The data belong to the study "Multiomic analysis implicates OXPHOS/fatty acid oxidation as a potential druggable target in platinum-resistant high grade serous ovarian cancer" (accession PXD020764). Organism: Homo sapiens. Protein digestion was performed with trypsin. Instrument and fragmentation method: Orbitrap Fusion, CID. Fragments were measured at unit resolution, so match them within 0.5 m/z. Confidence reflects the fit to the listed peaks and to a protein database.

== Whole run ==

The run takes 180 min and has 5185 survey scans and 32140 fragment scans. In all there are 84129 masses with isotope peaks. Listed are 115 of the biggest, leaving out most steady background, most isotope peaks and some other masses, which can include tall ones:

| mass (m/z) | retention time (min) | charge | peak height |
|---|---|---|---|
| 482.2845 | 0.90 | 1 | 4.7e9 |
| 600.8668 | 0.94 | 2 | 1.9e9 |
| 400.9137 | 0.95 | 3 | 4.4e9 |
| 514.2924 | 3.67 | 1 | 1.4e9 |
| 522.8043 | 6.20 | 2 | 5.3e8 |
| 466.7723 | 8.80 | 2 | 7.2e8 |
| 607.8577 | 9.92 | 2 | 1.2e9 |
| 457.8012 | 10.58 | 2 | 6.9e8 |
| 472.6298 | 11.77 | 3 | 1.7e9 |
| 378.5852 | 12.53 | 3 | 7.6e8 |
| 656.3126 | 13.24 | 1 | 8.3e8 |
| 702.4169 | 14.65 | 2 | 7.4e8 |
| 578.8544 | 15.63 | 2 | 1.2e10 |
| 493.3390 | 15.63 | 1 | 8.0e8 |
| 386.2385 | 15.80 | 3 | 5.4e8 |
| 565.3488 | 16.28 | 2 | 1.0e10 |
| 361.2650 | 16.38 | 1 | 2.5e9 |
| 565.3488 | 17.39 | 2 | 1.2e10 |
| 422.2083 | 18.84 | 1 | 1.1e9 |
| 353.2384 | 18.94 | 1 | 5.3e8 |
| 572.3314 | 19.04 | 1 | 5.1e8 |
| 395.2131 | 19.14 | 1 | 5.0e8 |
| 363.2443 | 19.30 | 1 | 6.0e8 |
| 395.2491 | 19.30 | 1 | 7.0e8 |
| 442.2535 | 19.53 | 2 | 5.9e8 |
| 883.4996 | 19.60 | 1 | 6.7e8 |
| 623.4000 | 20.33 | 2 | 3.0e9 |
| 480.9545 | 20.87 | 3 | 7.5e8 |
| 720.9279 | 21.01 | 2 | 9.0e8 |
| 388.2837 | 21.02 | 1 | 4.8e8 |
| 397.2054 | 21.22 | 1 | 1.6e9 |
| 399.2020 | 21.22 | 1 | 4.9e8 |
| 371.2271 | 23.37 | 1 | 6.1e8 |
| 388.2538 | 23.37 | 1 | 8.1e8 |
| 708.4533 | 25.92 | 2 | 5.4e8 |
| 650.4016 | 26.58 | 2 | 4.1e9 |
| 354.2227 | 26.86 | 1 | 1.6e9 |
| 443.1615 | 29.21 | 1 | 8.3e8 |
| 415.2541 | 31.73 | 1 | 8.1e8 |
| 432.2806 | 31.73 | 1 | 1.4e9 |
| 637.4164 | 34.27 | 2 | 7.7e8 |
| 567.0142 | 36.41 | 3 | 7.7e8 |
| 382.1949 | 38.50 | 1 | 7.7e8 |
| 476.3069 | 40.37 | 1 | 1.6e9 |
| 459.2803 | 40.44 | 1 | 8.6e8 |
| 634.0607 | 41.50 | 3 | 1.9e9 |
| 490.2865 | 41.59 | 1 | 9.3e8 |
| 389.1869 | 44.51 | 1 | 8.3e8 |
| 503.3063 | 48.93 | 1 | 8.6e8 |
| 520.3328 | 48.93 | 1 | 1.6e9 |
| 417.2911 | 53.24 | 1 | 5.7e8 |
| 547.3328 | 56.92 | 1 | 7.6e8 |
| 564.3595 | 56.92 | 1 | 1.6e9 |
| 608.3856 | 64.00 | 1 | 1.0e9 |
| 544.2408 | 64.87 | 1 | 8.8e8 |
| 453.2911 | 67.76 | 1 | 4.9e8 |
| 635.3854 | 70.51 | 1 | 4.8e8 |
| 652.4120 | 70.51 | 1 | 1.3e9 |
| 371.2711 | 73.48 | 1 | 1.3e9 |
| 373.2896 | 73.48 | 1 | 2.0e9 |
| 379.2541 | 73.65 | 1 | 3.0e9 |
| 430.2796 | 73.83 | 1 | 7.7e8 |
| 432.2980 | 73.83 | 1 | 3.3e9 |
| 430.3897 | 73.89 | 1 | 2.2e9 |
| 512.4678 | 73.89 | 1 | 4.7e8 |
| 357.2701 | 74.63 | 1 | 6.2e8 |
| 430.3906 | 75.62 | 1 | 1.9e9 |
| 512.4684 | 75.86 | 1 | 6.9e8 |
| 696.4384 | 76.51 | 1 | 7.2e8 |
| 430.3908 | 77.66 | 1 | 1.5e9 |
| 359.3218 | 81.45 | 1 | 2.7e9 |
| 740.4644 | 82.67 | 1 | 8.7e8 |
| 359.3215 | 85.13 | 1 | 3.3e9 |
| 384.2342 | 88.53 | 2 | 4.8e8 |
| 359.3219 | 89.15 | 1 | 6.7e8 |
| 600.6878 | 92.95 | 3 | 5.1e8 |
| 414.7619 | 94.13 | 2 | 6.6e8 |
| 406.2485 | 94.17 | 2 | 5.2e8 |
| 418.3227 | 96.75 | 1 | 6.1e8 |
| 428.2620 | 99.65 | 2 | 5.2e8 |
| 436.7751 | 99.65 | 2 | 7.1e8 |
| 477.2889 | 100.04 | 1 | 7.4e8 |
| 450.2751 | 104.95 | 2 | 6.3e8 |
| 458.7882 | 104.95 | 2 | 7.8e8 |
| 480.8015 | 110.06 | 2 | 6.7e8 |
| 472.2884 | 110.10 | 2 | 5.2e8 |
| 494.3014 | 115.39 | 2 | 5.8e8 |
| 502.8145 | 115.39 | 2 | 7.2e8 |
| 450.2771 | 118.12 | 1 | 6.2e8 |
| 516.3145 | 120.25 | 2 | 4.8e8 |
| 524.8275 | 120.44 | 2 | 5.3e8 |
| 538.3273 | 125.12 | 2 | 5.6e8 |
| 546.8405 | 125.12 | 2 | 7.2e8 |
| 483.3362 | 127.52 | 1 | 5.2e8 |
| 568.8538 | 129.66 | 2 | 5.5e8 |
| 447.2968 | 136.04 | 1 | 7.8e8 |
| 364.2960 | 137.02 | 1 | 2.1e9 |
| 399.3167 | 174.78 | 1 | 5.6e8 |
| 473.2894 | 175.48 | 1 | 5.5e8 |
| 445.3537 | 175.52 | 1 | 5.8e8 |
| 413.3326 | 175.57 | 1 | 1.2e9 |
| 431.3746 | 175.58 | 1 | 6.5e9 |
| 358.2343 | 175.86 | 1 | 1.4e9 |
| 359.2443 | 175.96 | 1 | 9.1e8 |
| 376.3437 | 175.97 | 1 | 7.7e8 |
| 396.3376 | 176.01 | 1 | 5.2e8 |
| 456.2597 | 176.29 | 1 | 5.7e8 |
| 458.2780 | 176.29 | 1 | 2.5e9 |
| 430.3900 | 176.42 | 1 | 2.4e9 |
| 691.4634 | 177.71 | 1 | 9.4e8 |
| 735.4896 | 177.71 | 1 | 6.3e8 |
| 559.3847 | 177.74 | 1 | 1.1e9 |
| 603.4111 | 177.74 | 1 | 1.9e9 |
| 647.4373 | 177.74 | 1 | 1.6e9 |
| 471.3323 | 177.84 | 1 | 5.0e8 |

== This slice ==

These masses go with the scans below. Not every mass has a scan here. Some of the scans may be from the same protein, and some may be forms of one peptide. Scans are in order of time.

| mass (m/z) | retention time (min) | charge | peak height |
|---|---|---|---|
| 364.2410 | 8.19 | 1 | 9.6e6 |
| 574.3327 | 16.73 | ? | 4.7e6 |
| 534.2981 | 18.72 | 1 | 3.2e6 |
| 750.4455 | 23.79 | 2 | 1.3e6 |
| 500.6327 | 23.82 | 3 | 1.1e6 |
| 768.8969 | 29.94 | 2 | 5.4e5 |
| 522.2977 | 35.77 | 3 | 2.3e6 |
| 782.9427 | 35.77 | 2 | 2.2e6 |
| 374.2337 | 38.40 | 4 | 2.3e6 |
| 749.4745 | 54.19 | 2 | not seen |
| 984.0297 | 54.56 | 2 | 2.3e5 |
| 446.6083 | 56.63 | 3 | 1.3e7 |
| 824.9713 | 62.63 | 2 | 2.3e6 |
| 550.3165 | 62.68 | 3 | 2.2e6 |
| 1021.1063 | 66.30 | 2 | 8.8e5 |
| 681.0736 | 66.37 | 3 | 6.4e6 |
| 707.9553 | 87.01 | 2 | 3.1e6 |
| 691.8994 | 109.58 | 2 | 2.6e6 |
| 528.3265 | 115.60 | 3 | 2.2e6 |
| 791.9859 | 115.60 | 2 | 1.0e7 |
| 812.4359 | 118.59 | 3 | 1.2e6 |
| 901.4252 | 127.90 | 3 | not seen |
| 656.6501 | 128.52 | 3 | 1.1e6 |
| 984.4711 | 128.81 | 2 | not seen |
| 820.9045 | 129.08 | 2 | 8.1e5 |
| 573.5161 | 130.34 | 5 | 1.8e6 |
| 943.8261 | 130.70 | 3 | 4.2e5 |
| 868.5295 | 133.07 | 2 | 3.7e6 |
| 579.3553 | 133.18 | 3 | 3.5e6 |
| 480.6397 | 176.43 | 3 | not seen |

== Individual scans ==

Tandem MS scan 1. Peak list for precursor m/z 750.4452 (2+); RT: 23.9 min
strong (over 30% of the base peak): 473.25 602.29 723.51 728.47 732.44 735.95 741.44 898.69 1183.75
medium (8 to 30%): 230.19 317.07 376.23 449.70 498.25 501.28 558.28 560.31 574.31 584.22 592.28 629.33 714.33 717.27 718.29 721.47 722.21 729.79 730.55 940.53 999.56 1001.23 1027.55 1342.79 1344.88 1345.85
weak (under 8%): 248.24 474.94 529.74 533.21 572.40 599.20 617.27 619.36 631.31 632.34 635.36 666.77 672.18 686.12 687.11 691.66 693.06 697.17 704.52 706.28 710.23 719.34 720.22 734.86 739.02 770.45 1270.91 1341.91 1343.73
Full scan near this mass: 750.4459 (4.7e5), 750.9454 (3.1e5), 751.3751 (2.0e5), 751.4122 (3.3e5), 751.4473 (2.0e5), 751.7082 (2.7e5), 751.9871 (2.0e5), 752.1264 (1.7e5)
Proposed peptide: [+229.1629]-SPSTPAK[+42.0106]SPK[+229.1629]
Estimated confidence: 99%
Protein: Myb-binding protein 1A (MYBBP1A, Q9BQG0)
Explained peaks:
473.25	a3 or y2
898.69	y6
1183.75	y9
602.29	b4
741.44	precursor-H2O++
560.31	y3
1027.55	b8
317.07	b1
940.53	b7
376.23	y1
592.28	y9++
730.55	y4
574.31	a4
999.56	y7
584.22	b4-H2O
501.28	b3
449.70	y6++
770.45	b6

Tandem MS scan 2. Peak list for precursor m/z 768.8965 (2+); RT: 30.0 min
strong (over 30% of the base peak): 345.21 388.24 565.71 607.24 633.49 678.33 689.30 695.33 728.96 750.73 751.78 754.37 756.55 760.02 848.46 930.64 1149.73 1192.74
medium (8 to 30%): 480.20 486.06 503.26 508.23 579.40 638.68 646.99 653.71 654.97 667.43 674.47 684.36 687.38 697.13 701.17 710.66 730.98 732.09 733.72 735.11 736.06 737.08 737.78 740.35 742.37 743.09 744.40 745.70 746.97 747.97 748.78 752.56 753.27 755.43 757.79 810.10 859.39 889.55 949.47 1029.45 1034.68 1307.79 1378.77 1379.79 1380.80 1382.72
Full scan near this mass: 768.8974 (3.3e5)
Proposed peptide: [+229.1629]-DYVAK[+42.0106]GEDVNR
Estimated confidence: 99%
Protein: Myotrophin (MTPN, P58546)
Explained peaks:
760.02	precursor-H2O++
388.24	y3
930.64	y8
607.24	b3
848.46	b5
1192.74	y10
689.30	y6
345.21	b1
678.33	b4
1034.68	b7
503.26	y4
508.23	b2
859.39	y7
1029.45	y9
480.20	a2
579.40	a3

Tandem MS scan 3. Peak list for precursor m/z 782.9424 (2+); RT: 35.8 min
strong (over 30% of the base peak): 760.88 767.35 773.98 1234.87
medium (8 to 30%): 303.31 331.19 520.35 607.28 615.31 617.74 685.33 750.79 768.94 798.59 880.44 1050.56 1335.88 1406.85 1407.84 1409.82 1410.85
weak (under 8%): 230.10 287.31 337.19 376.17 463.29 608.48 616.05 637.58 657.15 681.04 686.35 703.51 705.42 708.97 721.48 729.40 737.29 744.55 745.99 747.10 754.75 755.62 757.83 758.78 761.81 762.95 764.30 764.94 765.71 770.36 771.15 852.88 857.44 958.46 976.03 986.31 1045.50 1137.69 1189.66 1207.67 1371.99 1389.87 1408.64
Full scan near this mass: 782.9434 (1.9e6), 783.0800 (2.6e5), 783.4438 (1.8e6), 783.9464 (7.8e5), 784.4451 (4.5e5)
Proposed peptide: [+229.1629]-TPSK[+42.0106]LC[+57.0215]SGSK[+229.1629]
Estimated confidence: 99%
Protein: RNA-binding protein 27 (RBM27, Q9P2N5)
Explained peaks:
1234.87	y9
773.98	precursor-H2O++
767.35	y5
331.19	b1
617.74	y9++
880.44	y6
607.28	y4
685.33	b4
520.35	y3
798.59	b5
303.31	a1
1050.56	y7
376.17	y1
958.46	b6
463.29	y2
1137.69	y8
608.48	y4 13C
1045.50	b7
1189.66	b9
686.35	b4 13C

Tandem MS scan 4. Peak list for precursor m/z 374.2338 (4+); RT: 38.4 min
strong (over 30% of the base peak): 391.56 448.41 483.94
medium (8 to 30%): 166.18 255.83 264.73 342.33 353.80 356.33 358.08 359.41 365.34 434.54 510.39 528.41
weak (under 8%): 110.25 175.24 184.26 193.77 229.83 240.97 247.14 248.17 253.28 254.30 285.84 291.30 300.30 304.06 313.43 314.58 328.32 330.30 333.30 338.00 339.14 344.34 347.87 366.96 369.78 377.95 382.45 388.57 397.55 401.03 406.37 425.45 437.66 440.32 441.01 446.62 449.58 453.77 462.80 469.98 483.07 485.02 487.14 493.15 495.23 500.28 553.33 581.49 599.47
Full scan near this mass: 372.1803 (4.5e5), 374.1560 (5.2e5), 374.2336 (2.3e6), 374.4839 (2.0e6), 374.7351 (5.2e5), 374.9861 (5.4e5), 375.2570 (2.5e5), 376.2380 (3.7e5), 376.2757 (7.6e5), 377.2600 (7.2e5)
Proposed peptide: [+229.1629]-RALIVLAHSER
Estimated confidence: 99%
Protein: NAD(P)H dehydrogenase [quinone] 1 (NQO1, P15559)
Explained peaks:
483.94	b7++
391.56	y3
448.41	b6++
264.73	y4++
342.33	b4++
528.41	y4
510.39	y4-H2O or y9-H2O++
175.24	y1
110.25	imm H
300.30	y5++
599.47	y5
406.37	y7++

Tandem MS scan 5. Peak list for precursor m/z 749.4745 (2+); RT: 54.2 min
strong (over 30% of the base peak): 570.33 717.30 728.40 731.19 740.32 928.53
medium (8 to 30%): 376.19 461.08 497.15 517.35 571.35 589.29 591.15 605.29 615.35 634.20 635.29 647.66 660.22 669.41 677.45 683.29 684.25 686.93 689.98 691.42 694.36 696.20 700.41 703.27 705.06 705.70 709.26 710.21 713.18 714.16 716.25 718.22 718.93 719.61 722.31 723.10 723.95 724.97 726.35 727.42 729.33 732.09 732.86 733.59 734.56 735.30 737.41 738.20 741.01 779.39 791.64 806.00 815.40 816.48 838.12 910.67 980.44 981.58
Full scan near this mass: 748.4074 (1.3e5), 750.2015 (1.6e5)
Proposed peptide: [+229.1629]-TGTVGK[+42.0106]LPPK[+229.1629]
Estimated confidence: 90%
Protein: Kanadaptin (SLC4A1AP, Q9BWU0)
Explained peaks:
928.53	b7
570.33	y3
740.32	precursor-H2O++
376.19	y1
815.40	b6
683.29	y4
571.35	y3 13C
816.48	b6 13C
910.67	y6

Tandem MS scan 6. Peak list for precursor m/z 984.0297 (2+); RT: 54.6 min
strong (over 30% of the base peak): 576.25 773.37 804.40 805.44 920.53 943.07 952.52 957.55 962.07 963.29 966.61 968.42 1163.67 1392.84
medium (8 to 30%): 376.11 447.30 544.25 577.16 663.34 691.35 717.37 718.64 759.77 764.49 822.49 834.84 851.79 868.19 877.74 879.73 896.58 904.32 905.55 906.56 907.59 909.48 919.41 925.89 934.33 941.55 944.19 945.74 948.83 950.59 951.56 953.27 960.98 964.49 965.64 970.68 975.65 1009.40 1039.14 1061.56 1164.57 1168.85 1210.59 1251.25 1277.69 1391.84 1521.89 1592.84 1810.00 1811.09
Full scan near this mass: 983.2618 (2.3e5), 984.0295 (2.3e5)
Proposed peptide: [+229.1629]-SGK[+42.0106]FTQQDIDEAK[+229.1629]
Estimated confidence: 90%
Protein: Presequence protease, mitochondrial (PITRM1, Q5JRX3)
Explained peaks:
804.40	y5
920.53	b6
576.25	y3
1163.67	b8
691.35	y4 or b4
919.41	y6
1391.84	b10
544.25	b3
447.30	y2
577.16	y3 13C
764.49	a5
1164.57	b8 13C
663.34	a4
376.11	y1

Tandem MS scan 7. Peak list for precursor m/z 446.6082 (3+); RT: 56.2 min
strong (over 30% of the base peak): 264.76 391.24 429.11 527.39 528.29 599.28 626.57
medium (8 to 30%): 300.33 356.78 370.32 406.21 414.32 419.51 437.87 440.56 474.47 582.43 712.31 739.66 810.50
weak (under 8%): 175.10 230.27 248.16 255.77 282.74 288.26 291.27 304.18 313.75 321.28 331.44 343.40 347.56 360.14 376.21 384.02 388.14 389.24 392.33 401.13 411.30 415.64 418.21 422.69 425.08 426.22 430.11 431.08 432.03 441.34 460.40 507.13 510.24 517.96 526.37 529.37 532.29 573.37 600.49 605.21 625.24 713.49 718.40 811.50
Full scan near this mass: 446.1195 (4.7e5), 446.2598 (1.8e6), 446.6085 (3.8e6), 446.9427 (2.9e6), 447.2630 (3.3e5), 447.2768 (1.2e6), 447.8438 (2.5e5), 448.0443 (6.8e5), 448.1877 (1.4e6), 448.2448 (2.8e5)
Compared with scan 4, the neutral mass is about 156.10 Da lighter. The peaks in common include that scan's y1, y3, y4, y5, y5++ and y7++. Moved by the same mass, divided by the ion's charge: that scan's b6++ to 370.32 (b5++ here).
Proposed peptide: [+229.1629]-ALIVLAHSER
Estimated confidence: 99%
Protein: NAD(P)H dehydrogenase [quinone] 1 (NQO1, P15559)
Explained peaks:
626.57	b4
528.29	y4
599.28	y5
527.39	b3
391.24	y3
739.66	b5
440.56	precursor-H2O+++
356.78	y6++
712.31	y6
810.50	b6
300.33	y5++
370.32	b5++
414.32	b2
406.21	y7++
474.47	b7++
582.43	b9++
529.37	y4 13C
517.96	b8++
175.10	y1
713.49	y6 13C
304.18	y2
392.33	y3 13C

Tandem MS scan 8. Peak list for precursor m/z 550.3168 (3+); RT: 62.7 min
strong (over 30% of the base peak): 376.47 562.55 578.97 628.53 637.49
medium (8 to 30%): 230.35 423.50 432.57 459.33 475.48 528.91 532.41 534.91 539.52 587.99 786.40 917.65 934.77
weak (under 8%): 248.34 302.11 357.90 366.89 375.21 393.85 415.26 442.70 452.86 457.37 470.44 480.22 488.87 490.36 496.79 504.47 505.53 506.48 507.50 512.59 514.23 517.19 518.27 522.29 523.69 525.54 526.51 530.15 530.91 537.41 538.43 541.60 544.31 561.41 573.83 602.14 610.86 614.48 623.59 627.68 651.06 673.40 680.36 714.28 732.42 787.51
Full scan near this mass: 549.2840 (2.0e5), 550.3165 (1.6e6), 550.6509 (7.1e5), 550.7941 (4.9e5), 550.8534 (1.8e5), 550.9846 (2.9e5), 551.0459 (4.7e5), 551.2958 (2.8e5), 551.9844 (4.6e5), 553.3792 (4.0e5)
Proposed peptide: [+229.1629]-DQEALMK[+42.0106]SVK[+229.1629]
Estimated confidence: 99%
Protein: Myb-binding protein 1A (MYBBP1A, Q9BQG0)
Explained peaks:
628.53	b9-H2O++
376.47	y1
637.49	b9++
578.97	b8-H2O++
562.55	y3
587.99	b8++
475.48	y2
786.40	b5
432.57	y5++
917.65	b6
459.33	b6++
423.50	y5-H2O++
673.40	b4
393.85	b5++
787.51	b5 13C

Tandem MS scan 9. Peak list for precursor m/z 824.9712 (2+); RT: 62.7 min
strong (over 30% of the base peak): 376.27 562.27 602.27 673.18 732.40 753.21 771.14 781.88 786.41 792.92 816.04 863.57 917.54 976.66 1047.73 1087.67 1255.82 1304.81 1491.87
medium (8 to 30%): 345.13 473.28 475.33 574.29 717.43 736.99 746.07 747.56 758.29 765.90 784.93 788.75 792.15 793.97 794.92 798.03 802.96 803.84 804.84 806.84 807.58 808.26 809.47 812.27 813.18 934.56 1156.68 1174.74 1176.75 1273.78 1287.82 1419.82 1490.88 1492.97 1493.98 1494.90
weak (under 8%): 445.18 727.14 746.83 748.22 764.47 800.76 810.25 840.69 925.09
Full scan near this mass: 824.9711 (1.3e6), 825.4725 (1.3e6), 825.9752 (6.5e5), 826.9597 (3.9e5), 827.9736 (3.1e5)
The same neutral mass as scan 8, at another charge and at about the same time. Recurring here: that scan's b4, b5, b6, y1, y2 and y3.
Proposed peptide: [+229.1629]-DQEALMK[+42.0106]SVK[+229.1629]
Estimated confidence: 99%
Protein: Myb-binding protein 1A (MYBBP1A, Q9BQG0)
Explained peaks:
786.41	b5
863.57	y5
602.27	b3
732.40	y4
562.27	y3
1047.73	y7
376.27	y1
917.54	b6
816.04	precursor-H2O++
673.18	b4
1087.67	b7
976.66	y6
1304.81	y9
345.13	b1
1174.74	b8
574.29	a3
1176.75	y8
475.33	y2
1156.68	b8-H2O
473.28	b2
1273.78	b9
1287.82	y9-NH3
445.18	a2

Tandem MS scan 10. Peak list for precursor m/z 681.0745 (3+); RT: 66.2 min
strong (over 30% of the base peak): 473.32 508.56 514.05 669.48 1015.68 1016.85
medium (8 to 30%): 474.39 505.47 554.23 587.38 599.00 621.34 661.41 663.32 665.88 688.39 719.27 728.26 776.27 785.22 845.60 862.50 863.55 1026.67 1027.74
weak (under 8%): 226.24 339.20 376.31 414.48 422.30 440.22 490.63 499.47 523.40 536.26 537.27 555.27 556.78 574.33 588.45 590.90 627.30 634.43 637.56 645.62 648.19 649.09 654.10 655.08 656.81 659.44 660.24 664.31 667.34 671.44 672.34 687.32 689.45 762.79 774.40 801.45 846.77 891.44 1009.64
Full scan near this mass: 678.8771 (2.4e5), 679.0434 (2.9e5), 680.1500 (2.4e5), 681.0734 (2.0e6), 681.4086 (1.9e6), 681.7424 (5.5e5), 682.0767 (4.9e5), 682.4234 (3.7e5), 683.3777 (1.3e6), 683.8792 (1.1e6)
Proposed peptide: [+229.1629]-ATATISAK[+42.0106]PQITNPK[+229.1629]
Estimated confidence: 99%
Protein: WW domain-binding protein 11 (WBP11, Q9Y2W2)
Explained peaks:
514.05	y7++
473.32	y2 or b3
1015.68	b8
669.48	b5-H2O
1016.85	b8 13C
508.56	b8++
1026.67	y7
728.26	b12++
587.38	y3
688.39	y4
1027.74	y7 13C
785.22	y12++ or b13++
621.34	b10++
845.60	b7
599.00	y8++
801.45	y5
689.45	y4 13C
1009.64	y7-NH3
774.40	b6
671.44	y4-NH3
659.44	a5
376.31	y1
588.45	y3 13C
634.43	y9++
846.77	b7 13C
574.33	b4

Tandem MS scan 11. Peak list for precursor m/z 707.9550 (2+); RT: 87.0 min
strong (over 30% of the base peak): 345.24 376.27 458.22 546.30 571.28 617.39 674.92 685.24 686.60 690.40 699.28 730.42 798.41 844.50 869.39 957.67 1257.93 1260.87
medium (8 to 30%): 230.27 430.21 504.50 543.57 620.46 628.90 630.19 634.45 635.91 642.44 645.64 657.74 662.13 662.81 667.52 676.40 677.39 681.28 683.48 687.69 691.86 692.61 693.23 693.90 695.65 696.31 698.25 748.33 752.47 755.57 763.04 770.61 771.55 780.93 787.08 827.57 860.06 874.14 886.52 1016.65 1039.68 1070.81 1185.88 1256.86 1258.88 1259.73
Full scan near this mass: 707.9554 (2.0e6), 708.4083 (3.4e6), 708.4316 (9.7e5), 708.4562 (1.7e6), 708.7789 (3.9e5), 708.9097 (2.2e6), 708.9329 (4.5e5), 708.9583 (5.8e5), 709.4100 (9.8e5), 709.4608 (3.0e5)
Proposed peptide: [+229.1629]-DLINLAK[+42.0106]K[+229.1629]
Estimated confidence: 99%
Protein: rRNA 2'-O-methyltransferase fibrillarin (FBL, P22087)
Explained peaks:
699.28	precursor-H2O++
844.50	y5
685.24	b4
617.39	y3
571.28	b3
376.27	y1
798.41	b5
546.30	y2
345.24	b1
458.22	b2
869.39	b6
730.42	y4
957.67	y6
1070.81	y7
1039.68	b7
430.21	a2

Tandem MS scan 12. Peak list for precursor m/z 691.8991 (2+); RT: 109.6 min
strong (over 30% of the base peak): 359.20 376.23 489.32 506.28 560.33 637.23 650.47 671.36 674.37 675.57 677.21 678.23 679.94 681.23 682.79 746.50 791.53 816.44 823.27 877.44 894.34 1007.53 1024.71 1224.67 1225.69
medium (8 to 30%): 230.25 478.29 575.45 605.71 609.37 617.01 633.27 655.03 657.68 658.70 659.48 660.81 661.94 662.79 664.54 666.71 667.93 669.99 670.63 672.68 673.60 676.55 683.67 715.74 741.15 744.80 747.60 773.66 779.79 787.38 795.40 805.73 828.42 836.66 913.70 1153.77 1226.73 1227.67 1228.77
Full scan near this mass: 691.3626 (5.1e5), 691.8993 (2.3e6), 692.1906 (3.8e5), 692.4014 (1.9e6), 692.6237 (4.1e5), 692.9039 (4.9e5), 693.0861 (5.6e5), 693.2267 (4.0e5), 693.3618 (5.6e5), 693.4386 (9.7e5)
Proposed peptide: [+229.1629]-EFMWALK[+229.1629]
Estimated confidence: 99%
Protein: Myotrophin (MTPN, P58546)
Explained peaks:
637.23	b3
376.23	y1
746.50	y4
560.33	y3
1024.71	y6
894.34	b5
489.32	y2
682.79	precursor-H2O++
823.27	b4
877.44	y5
359.20	b1
506.28	b2
1007.53	b6
795.40	a4
478.29	a2
609.37	a3
747.60	y4 13C

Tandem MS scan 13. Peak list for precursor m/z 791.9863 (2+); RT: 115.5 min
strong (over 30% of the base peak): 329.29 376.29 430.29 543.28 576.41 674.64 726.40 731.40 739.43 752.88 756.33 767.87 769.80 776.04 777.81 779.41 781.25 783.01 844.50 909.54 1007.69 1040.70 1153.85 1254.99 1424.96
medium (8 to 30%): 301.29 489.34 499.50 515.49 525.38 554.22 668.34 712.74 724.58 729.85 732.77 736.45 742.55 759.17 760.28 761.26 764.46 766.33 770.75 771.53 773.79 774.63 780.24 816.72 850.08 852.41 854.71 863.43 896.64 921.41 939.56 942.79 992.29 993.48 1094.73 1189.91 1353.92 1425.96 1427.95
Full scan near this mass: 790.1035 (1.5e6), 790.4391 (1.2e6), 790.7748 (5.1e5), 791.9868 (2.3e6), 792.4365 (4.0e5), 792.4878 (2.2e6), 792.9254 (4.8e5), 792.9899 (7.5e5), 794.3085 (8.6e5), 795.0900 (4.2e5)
Proposed peptide: [+229.1629]-VTIMGIYSIK[+229.1629]
Estimated confidence: 99%
Protein: DNA replication licensing factor MCM5 (MCM5, P33992)
Explained peaks:
909.54	y6
739.43	y4
1040.70	y7
376.29	y1
844.50	b6
576.41	y3
731.40	b5
543.28	b3
783.01	precursor-H2O++
430.29	b2
1007.69	b7
329.29	b1
1153.85	y8
852.41	y5
489.34	y2
1094.73	b8
525.38	b3-H2O
515.49	a3
301.29	a1

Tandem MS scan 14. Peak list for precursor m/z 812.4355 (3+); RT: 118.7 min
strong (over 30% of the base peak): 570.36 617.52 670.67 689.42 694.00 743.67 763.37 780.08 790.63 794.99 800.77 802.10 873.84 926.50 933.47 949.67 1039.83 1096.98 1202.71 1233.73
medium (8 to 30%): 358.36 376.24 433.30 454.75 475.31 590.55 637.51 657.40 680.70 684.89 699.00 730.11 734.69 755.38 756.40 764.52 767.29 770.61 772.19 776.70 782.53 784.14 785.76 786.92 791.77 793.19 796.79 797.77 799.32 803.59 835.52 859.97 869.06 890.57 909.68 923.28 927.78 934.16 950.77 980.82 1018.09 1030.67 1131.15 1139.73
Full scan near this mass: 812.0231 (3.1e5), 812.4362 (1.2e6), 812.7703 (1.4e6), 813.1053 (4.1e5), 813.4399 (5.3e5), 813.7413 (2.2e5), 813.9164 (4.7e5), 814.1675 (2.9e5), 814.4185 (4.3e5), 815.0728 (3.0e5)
Proposed peptide: [+229.1629]-QPDSPTALYHFNASLYLLR
Estimated confidence: 99%
Protein: Myb-binding protein 1A (MYBBP1A, Q9BQG0)
Explained peaks:
1039.83	y18++
949.67	y8
1202.71	b9
617.52	y10++
670.67	b10++
926.50	b7
1233.73	y10
570.36	b3
933.47	y16++
800.77	b12++
764.52	y6
835.52	y7
699.00	y11++
657.40	b4
358.36	b1
475.31	y8++
755.38	y12++
1131.15	b18++
950.77	y8 13C
1018.09	b16++
927.78	b15-H2O++

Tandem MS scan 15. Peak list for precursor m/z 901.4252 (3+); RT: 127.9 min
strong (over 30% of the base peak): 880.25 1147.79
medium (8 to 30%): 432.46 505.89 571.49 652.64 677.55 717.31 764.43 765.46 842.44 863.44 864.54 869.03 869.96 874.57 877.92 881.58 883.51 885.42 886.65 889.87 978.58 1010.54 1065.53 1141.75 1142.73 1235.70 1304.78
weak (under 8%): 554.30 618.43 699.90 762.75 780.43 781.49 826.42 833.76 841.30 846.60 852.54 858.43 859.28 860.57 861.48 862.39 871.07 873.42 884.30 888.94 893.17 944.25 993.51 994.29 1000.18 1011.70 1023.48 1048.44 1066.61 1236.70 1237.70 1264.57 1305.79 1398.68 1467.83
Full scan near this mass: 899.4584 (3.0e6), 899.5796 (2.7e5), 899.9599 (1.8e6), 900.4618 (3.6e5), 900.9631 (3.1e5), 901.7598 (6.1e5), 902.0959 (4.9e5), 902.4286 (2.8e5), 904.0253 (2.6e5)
Proposed peptide: [+229.1629]-SFEGNVFMYYGLSNFYQNHR
Estimated confidence: 99%
Protein: Cell cycle control protein 50A (TMEM30A, Q9NV96)
Explained peaks:
863.44	b6
1010.54	b7
1065.53	y8
1141.75	b8
764.43	b5
1235.70	y10
505.89	b7++
717.31	y5
978.58	y7
1304.78	b9
571.49	b8++
1142.73	b8 13C
699.90	y11++
1236.70	y10 13C
781.49	y12++
1066.61	y8 13C
1011.70	b7 13C
618.43	y10++
1305.79	b9 13C
1264.57	b19++
1398.68	y11
554.30	y4
1467.83	b10
1048.44	y8-NH3

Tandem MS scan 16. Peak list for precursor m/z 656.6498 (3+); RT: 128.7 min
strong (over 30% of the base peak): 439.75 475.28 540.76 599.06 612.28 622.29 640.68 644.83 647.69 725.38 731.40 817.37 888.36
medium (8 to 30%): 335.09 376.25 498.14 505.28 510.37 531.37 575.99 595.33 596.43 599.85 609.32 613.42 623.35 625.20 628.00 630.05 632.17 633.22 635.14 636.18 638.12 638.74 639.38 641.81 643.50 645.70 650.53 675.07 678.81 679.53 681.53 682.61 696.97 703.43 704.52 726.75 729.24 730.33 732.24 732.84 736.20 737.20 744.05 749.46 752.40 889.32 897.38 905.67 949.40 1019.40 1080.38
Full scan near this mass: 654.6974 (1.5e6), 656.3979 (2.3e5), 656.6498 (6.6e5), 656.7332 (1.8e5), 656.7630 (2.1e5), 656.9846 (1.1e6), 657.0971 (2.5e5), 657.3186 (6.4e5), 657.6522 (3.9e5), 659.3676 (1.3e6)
Proposed peptide: [+229.1629]-GFPAEFAMYLNYC[+57.0215]R
Estimated confidence: 99%
Protein: Casein kinase I isoform alpha (CSNK1A1, P48729) (or a close relative)
Explained peaks:
475.28	b7++
622.29	b9++
612.28	y4
540.76	b8++
817.37	b12++
725.38	y5
888.36	y6
731.40	b5
531.37	b3
498.14	y3
949.40	b7
335.09	y2
613.42	y4 13C
678.81	b10++
510.37	y7++
897.38	b13++
736.20	b11++
1019.40	y7
889.32	y6 13C

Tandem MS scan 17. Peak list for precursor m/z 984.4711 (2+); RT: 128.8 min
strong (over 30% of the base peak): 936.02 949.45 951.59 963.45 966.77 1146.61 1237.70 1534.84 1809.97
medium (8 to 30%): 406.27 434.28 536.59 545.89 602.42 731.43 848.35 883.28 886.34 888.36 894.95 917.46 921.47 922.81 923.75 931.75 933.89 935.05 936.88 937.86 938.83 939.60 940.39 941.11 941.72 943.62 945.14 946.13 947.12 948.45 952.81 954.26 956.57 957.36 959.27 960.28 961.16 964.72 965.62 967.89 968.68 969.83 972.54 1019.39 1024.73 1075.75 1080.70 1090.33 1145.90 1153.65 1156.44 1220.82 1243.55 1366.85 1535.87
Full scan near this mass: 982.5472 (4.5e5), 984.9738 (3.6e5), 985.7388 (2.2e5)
Proposed peptide: [+229.1629]-GFPAEFAMYLNYC[+57.0215]R
Estimated confidence: 99%
Protein: Casein kinase I isoform alpha (CSNK1A1, P48729) (or a close relative)
Explained peaks:
1534.84	y12
1237.70	y9
949.45	b7
1080.70	b8
434.28	b2
731.43	b5
1535.87	y12 13C
1366.85	y10
545.89	y8++
602.42	b4

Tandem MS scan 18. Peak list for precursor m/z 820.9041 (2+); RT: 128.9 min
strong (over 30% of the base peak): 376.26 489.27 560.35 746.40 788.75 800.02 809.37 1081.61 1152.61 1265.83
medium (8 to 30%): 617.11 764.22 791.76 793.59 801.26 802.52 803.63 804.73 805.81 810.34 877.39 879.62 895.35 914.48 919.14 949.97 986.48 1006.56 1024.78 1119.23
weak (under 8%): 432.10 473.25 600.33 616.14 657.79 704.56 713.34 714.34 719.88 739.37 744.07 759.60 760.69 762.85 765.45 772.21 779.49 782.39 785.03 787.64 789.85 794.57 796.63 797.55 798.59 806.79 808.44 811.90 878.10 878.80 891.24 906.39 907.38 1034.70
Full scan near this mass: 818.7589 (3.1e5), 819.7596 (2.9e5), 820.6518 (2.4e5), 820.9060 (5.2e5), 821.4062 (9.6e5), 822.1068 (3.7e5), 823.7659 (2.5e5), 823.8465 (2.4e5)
Relative to scan 12, this peptide measures about 258.01 Da heavier. Recurring here: that scan's y1, y2, y3, y4 and y6. Moved by the same mass: that scan's b1 to 617.11 (b4 here), b2 to 764.22 (b5 here), b3 to 895.35 (b6 here), b4 to 1081.61 (b7 here), b5 to 1152.61 (b8 here).
Proposed peptide: [+42.0106]-C[+57.0215]DK[+42.0106]EFMWALK[+229.1629]
Estimated confidence: 99%
Protein: Myotrophin (MTPN, P58546)
Explained peaks:
1152.61	b8
376.26	y1
560.35	y3
489.27	y2
746.40	y4
1081.61	b7
1006.56	y6-H2O
895.35	b6
764.22	b5
617.11	b4
1024.78	y6
877.39	y5 or b6-H2O
719.88	y9++
811.90	precursor-H2O++
600.33	b4-NH3

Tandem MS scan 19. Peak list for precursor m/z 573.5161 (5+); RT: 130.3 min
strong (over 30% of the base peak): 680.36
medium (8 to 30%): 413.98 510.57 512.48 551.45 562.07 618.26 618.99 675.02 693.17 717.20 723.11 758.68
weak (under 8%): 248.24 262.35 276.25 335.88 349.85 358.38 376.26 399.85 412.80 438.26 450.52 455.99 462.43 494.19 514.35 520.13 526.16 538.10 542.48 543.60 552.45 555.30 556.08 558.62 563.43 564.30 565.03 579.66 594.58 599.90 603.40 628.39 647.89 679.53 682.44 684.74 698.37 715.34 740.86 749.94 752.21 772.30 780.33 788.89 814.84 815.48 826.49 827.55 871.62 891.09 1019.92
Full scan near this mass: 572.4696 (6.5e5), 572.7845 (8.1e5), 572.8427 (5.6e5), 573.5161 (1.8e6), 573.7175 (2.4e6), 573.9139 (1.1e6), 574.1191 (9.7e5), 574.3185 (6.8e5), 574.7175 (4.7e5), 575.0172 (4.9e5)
Proposed peptide: [+229.1629]-HALFQPC[+57.0215]DGEMIIVLHFHLK[+229.1629]
Estimated confidence: 99%
Protein: FACT complex subunit SPT16 (SUPT16H, Q9Y5B9)
Explained peaks:
680.36	y15+++ or b4-H2O
413.98	b5++
758.68	b11++
693.17	b10++
562.07	y7++
618.26	y8++
675.02	y9++
551.45	b3
512.48	y6++
723.11	y16+++
698.37	b4
826.49	b5
349.85	b4++
628.39	b9++
814.84	b12++
276.25	b3++
552.45	b3 13C
542.48	b7++
376.26	y1
599.90	b8++
438.26	b2
827.55	b5 13C

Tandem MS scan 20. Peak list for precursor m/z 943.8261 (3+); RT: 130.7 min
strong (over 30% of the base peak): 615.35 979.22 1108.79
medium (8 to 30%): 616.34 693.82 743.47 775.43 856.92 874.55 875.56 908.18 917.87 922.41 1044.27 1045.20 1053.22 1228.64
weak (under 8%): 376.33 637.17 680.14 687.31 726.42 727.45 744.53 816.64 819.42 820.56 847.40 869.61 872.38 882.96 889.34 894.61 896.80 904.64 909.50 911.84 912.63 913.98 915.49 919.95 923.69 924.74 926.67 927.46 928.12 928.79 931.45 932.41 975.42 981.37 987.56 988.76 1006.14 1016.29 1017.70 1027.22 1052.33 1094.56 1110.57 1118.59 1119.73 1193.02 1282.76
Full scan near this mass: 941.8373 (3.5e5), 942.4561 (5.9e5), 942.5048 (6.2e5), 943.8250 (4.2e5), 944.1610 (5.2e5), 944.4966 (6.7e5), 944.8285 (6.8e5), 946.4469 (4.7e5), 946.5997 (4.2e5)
Proposed peptide: [+229.1629]-QYVGAAHGMAGIYYMLMQPAAK[+229.1629]
Estimated confidence: 90%
Protein: LanC-like protein 2 (LANCL2, Q9NS86)
Explained peaks:
615.35	y4
922.41	b15++
856.92	b14++
1044.27	b17++
616.34	y4 13C
693.82	b12++
874.55	y6
743.47	y5
726.42	y5-NH3
987.56	y7
376.33	y1
1006.14	y16++
744.53	y5 13C
819.42	b6
727.45	y5-NH3 13C
1118.59	y8

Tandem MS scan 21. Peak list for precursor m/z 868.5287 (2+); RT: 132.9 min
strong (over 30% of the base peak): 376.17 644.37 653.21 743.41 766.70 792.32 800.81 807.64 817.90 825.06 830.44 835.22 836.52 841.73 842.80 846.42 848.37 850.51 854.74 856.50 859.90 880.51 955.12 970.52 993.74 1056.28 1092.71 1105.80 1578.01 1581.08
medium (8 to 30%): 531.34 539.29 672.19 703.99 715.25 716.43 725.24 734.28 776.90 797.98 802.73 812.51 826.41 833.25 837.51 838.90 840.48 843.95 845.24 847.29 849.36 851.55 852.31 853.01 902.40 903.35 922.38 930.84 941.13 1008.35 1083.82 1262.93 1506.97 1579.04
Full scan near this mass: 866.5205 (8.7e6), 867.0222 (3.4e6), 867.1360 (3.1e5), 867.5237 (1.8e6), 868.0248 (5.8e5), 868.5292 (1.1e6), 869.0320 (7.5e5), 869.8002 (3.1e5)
Proposed peptide: [+229.1629]-PFGLVINLNYK[+229.1629]
Estimated confidence: 99%
Protein: Translocon-associated protein subunit alpha (SSR1, P43307)
Explained peaks:
743.41	b5
993.74	y6
644.37	b4
856.50	b6
859.90	precursor-H2O++
376.17	y1
880.51	y5
1092.71	y7
970.52	b7
653.21	y3
531.34	b3
1262.93	y9
539.29	y2
1083.82	b8

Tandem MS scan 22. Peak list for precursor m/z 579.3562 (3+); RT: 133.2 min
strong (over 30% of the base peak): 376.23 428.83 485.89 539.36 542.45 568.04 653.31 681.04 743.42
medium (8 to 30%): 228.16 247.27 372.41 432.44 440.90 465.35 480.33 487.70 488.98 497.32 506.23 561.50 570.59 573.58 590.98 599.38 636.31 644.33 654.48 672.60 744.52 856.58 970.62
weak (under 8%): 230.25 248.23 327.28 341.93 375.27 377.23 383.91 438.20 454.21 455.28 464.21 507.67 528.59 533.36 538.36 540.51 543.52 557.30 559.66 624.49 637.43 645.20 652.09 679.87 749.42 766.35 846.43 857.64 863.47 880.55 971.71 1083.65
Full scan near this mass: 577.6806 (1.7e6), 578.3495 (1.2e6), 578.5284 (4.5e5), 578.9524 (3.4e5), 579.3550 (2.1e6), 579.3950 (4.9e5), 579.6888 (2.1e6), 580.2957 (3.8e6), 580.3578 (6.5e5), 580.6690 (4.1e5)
Same neutral mass as scan 21, at another charge and at about the same time. Shared peaks include scan 21's b5, b6, b7, b8, y1, y2, y3 and y5.
Proposed peptide: [+229.1629]-PFGLVINLNYK[+229.1629]
Estimated confidence: 99%
Protein: Translocon-associated protein subunit alpha (SSR1, P43307)
Explained peaks:
542.45	b8++
681.04	b10++
653.31	y3
743.42	b5
376.23	y1
539.36	y2
485.89	b7++
428.83	b6++
856.58	b6
636.31	y3-NH3
970.62	b7
497.32	y6++
440.90	y5++
644.33	b4
599.38	b9++
744.52	b5 13C
372.41	b5++
654.48	y3 13C
573.58	precursor-H2O+++
863.47	y5-NH3
749.42	y4-NH3
880.55	y5
377.23	y1 13C
971.71	b7 13C
857.64	b6 13C
766.35	y4
540.51	y2 13C
637.43	y3-NH3 13C
645.20	b4 13C
1083.65	b8
533.36	b8-H2O++

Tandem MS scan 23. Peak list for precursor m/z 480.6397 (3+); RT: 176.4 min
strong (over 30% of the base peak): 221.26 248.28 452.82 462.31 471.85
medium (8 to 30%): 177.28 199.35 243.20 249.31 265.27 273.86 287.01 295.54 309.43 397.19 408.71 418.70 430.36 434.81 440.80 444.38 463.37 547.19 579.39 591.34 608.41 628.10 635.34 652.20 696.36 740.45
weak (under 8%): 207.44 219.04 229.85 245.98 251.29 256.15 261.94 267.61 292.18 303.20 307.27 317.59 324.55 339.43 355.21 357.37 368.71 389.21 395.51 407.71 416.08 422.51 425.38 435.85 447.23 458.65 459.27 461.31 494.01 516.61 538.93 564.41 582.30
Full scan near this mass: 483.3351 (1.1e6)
Proposed peptide: no reliable match

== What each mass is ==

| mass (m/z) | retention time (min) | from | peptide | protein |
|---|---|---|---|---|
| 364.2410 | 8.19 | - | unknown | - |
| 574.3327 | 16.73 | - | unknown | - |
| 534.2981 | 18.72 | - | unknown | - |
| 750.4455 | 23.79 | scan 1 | [+229.1629]-SPSTPAK[+42.0106]SPK[+229.1629] | MYBBP1A |
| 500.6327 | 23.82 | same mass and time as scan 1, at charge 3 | [+229.1629]-SPSTPAK[+42.0106]SPK[+229.1629] | MYBBP1A |
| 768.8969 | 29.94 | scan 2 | [+229.1629]-DYVAK[+42.0106]GEDVNR | MTPN |
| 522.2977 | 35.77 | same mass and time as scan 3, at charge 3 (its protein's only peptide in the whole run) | [+229.1629]-TPSK[+42.0106]LC[+57.0215]SGSK[+229.1629] | RBM27 (rests on one peptide) |
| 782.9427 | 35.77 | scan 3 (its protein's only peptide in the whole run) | [+229.1629]-TPSK[+42.0106]LC[+57.0215]SGSK[+229.1629] | RBM27 (rests on one peptide) |
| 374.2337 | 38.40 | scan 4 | [+229.1629]-RALIVLAHSER | NQO1 |
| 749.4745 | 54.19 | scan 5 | [+229.1629]-TGTVGK[+42.0106]LPPK[+229.1629] | SLC4A1AP |
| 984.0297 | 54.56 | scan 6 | [+229.1629]-SGK[+42.0106]FTQQDIDEAK[+229.1629] | PITRM1 |
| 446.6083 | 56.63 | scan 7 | [+229.1629]-ALIVLAHSER | NQO1 |
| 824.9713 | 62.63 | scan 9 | [+229.1629]-DQEALMK[+42.0106]SVK[+229.1629] | MYBBP1A |
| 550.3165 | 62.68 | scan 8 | [+229.1629]-DQEALMK[+42.0106]SVK[+229.1629] | MYBBP1A |
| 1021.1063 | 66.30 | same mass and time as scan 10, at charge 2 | [+229.1629]-ATATISAK[+42.0106]PQITNPK[+229.1629] | WBP11 |
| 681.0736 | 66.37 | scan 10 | [+229.1629]-ATATISAK[+42.0106]PQITNPK[+229.1629] | WBP11 |
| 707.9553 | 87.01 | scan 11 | [+229.1629]-DLINLAK[+42.0106]K[+229.1629] | FBL |
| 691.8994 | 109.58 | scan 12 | [+229.1629]-EFMWALK[+229.1629] | MTPN |
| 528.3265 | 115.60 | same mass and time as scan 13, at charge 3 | [+229.1629]-VTIMGIYSIK[+229.1629] | MCM5 |
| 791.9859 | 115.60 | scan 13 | [+229.1629]-VTIMGIYSIK[+229.1629] | MCM5 |
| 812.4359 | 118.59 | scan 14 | [+229.1629]-QPDSPTALYHFNASLYLLR | MYBBP1A |
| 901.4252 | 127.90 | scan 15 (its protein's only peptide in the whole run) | [+229.1629]-SFEGNVFMYYGLSNFYQNHR | TMEM30A (rests on one peptide) |
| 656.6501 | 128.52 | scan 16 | [+229.1629]-GFPAEFAMYLNYC[+57.0215]R | CSNK1A1 (or a close relative) |
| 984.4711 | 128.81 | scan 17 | [+229.1629]-GFPAEFAMYLNYC[+57.0215]R | CSNK1A1 (or a close relative) |
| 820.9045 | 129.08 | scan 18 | [+42.0106]-C[+57.0215]DK[+42.0106]EFMWALK[+229.1629] | MTPN |
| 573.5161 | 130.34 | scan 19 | [+229.1629]-HALFQPC[+57.0215]DGEMIIVLHFHLK[+229.1629] | SUPT16H |
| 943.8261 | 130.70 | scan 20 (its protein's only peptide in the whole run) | [+229.1629]-QYVGAAHGMAGIYYMLMQPAAK[+229.1629] | LANCL2 (rests on one peptide) |
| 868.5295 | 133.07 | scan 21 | [+229.1629]-PFGLVINLNYK[+229.1629] | SSR1 |
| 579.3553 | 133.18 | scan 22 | [+229.1629]-PFGLVINLNYK[+229.1629] | SSR1 |
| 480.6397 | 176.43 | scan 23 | unknown | - |

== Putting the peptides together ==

- Scans 1, 8, 9 and 14: 3 peptides of Myb-binding protein 1A (MYBBP1A, Q9BQG0). These scans cover residues 152-161, 914-932 and 1241-1250 of its 1328 residues.
- Scans 2, 12 and 18: 3 peptides of Myotrophin (MTPN, P58546). These scans cover residues 2-11 and 20-30 of its 118 residues.
- Scans 4 and 7: 2 peptides of NAD(P)H dehydrogenase [quinone] 1 (NQO1, P15559). These scans cover residues 5-15 of its 274 residues.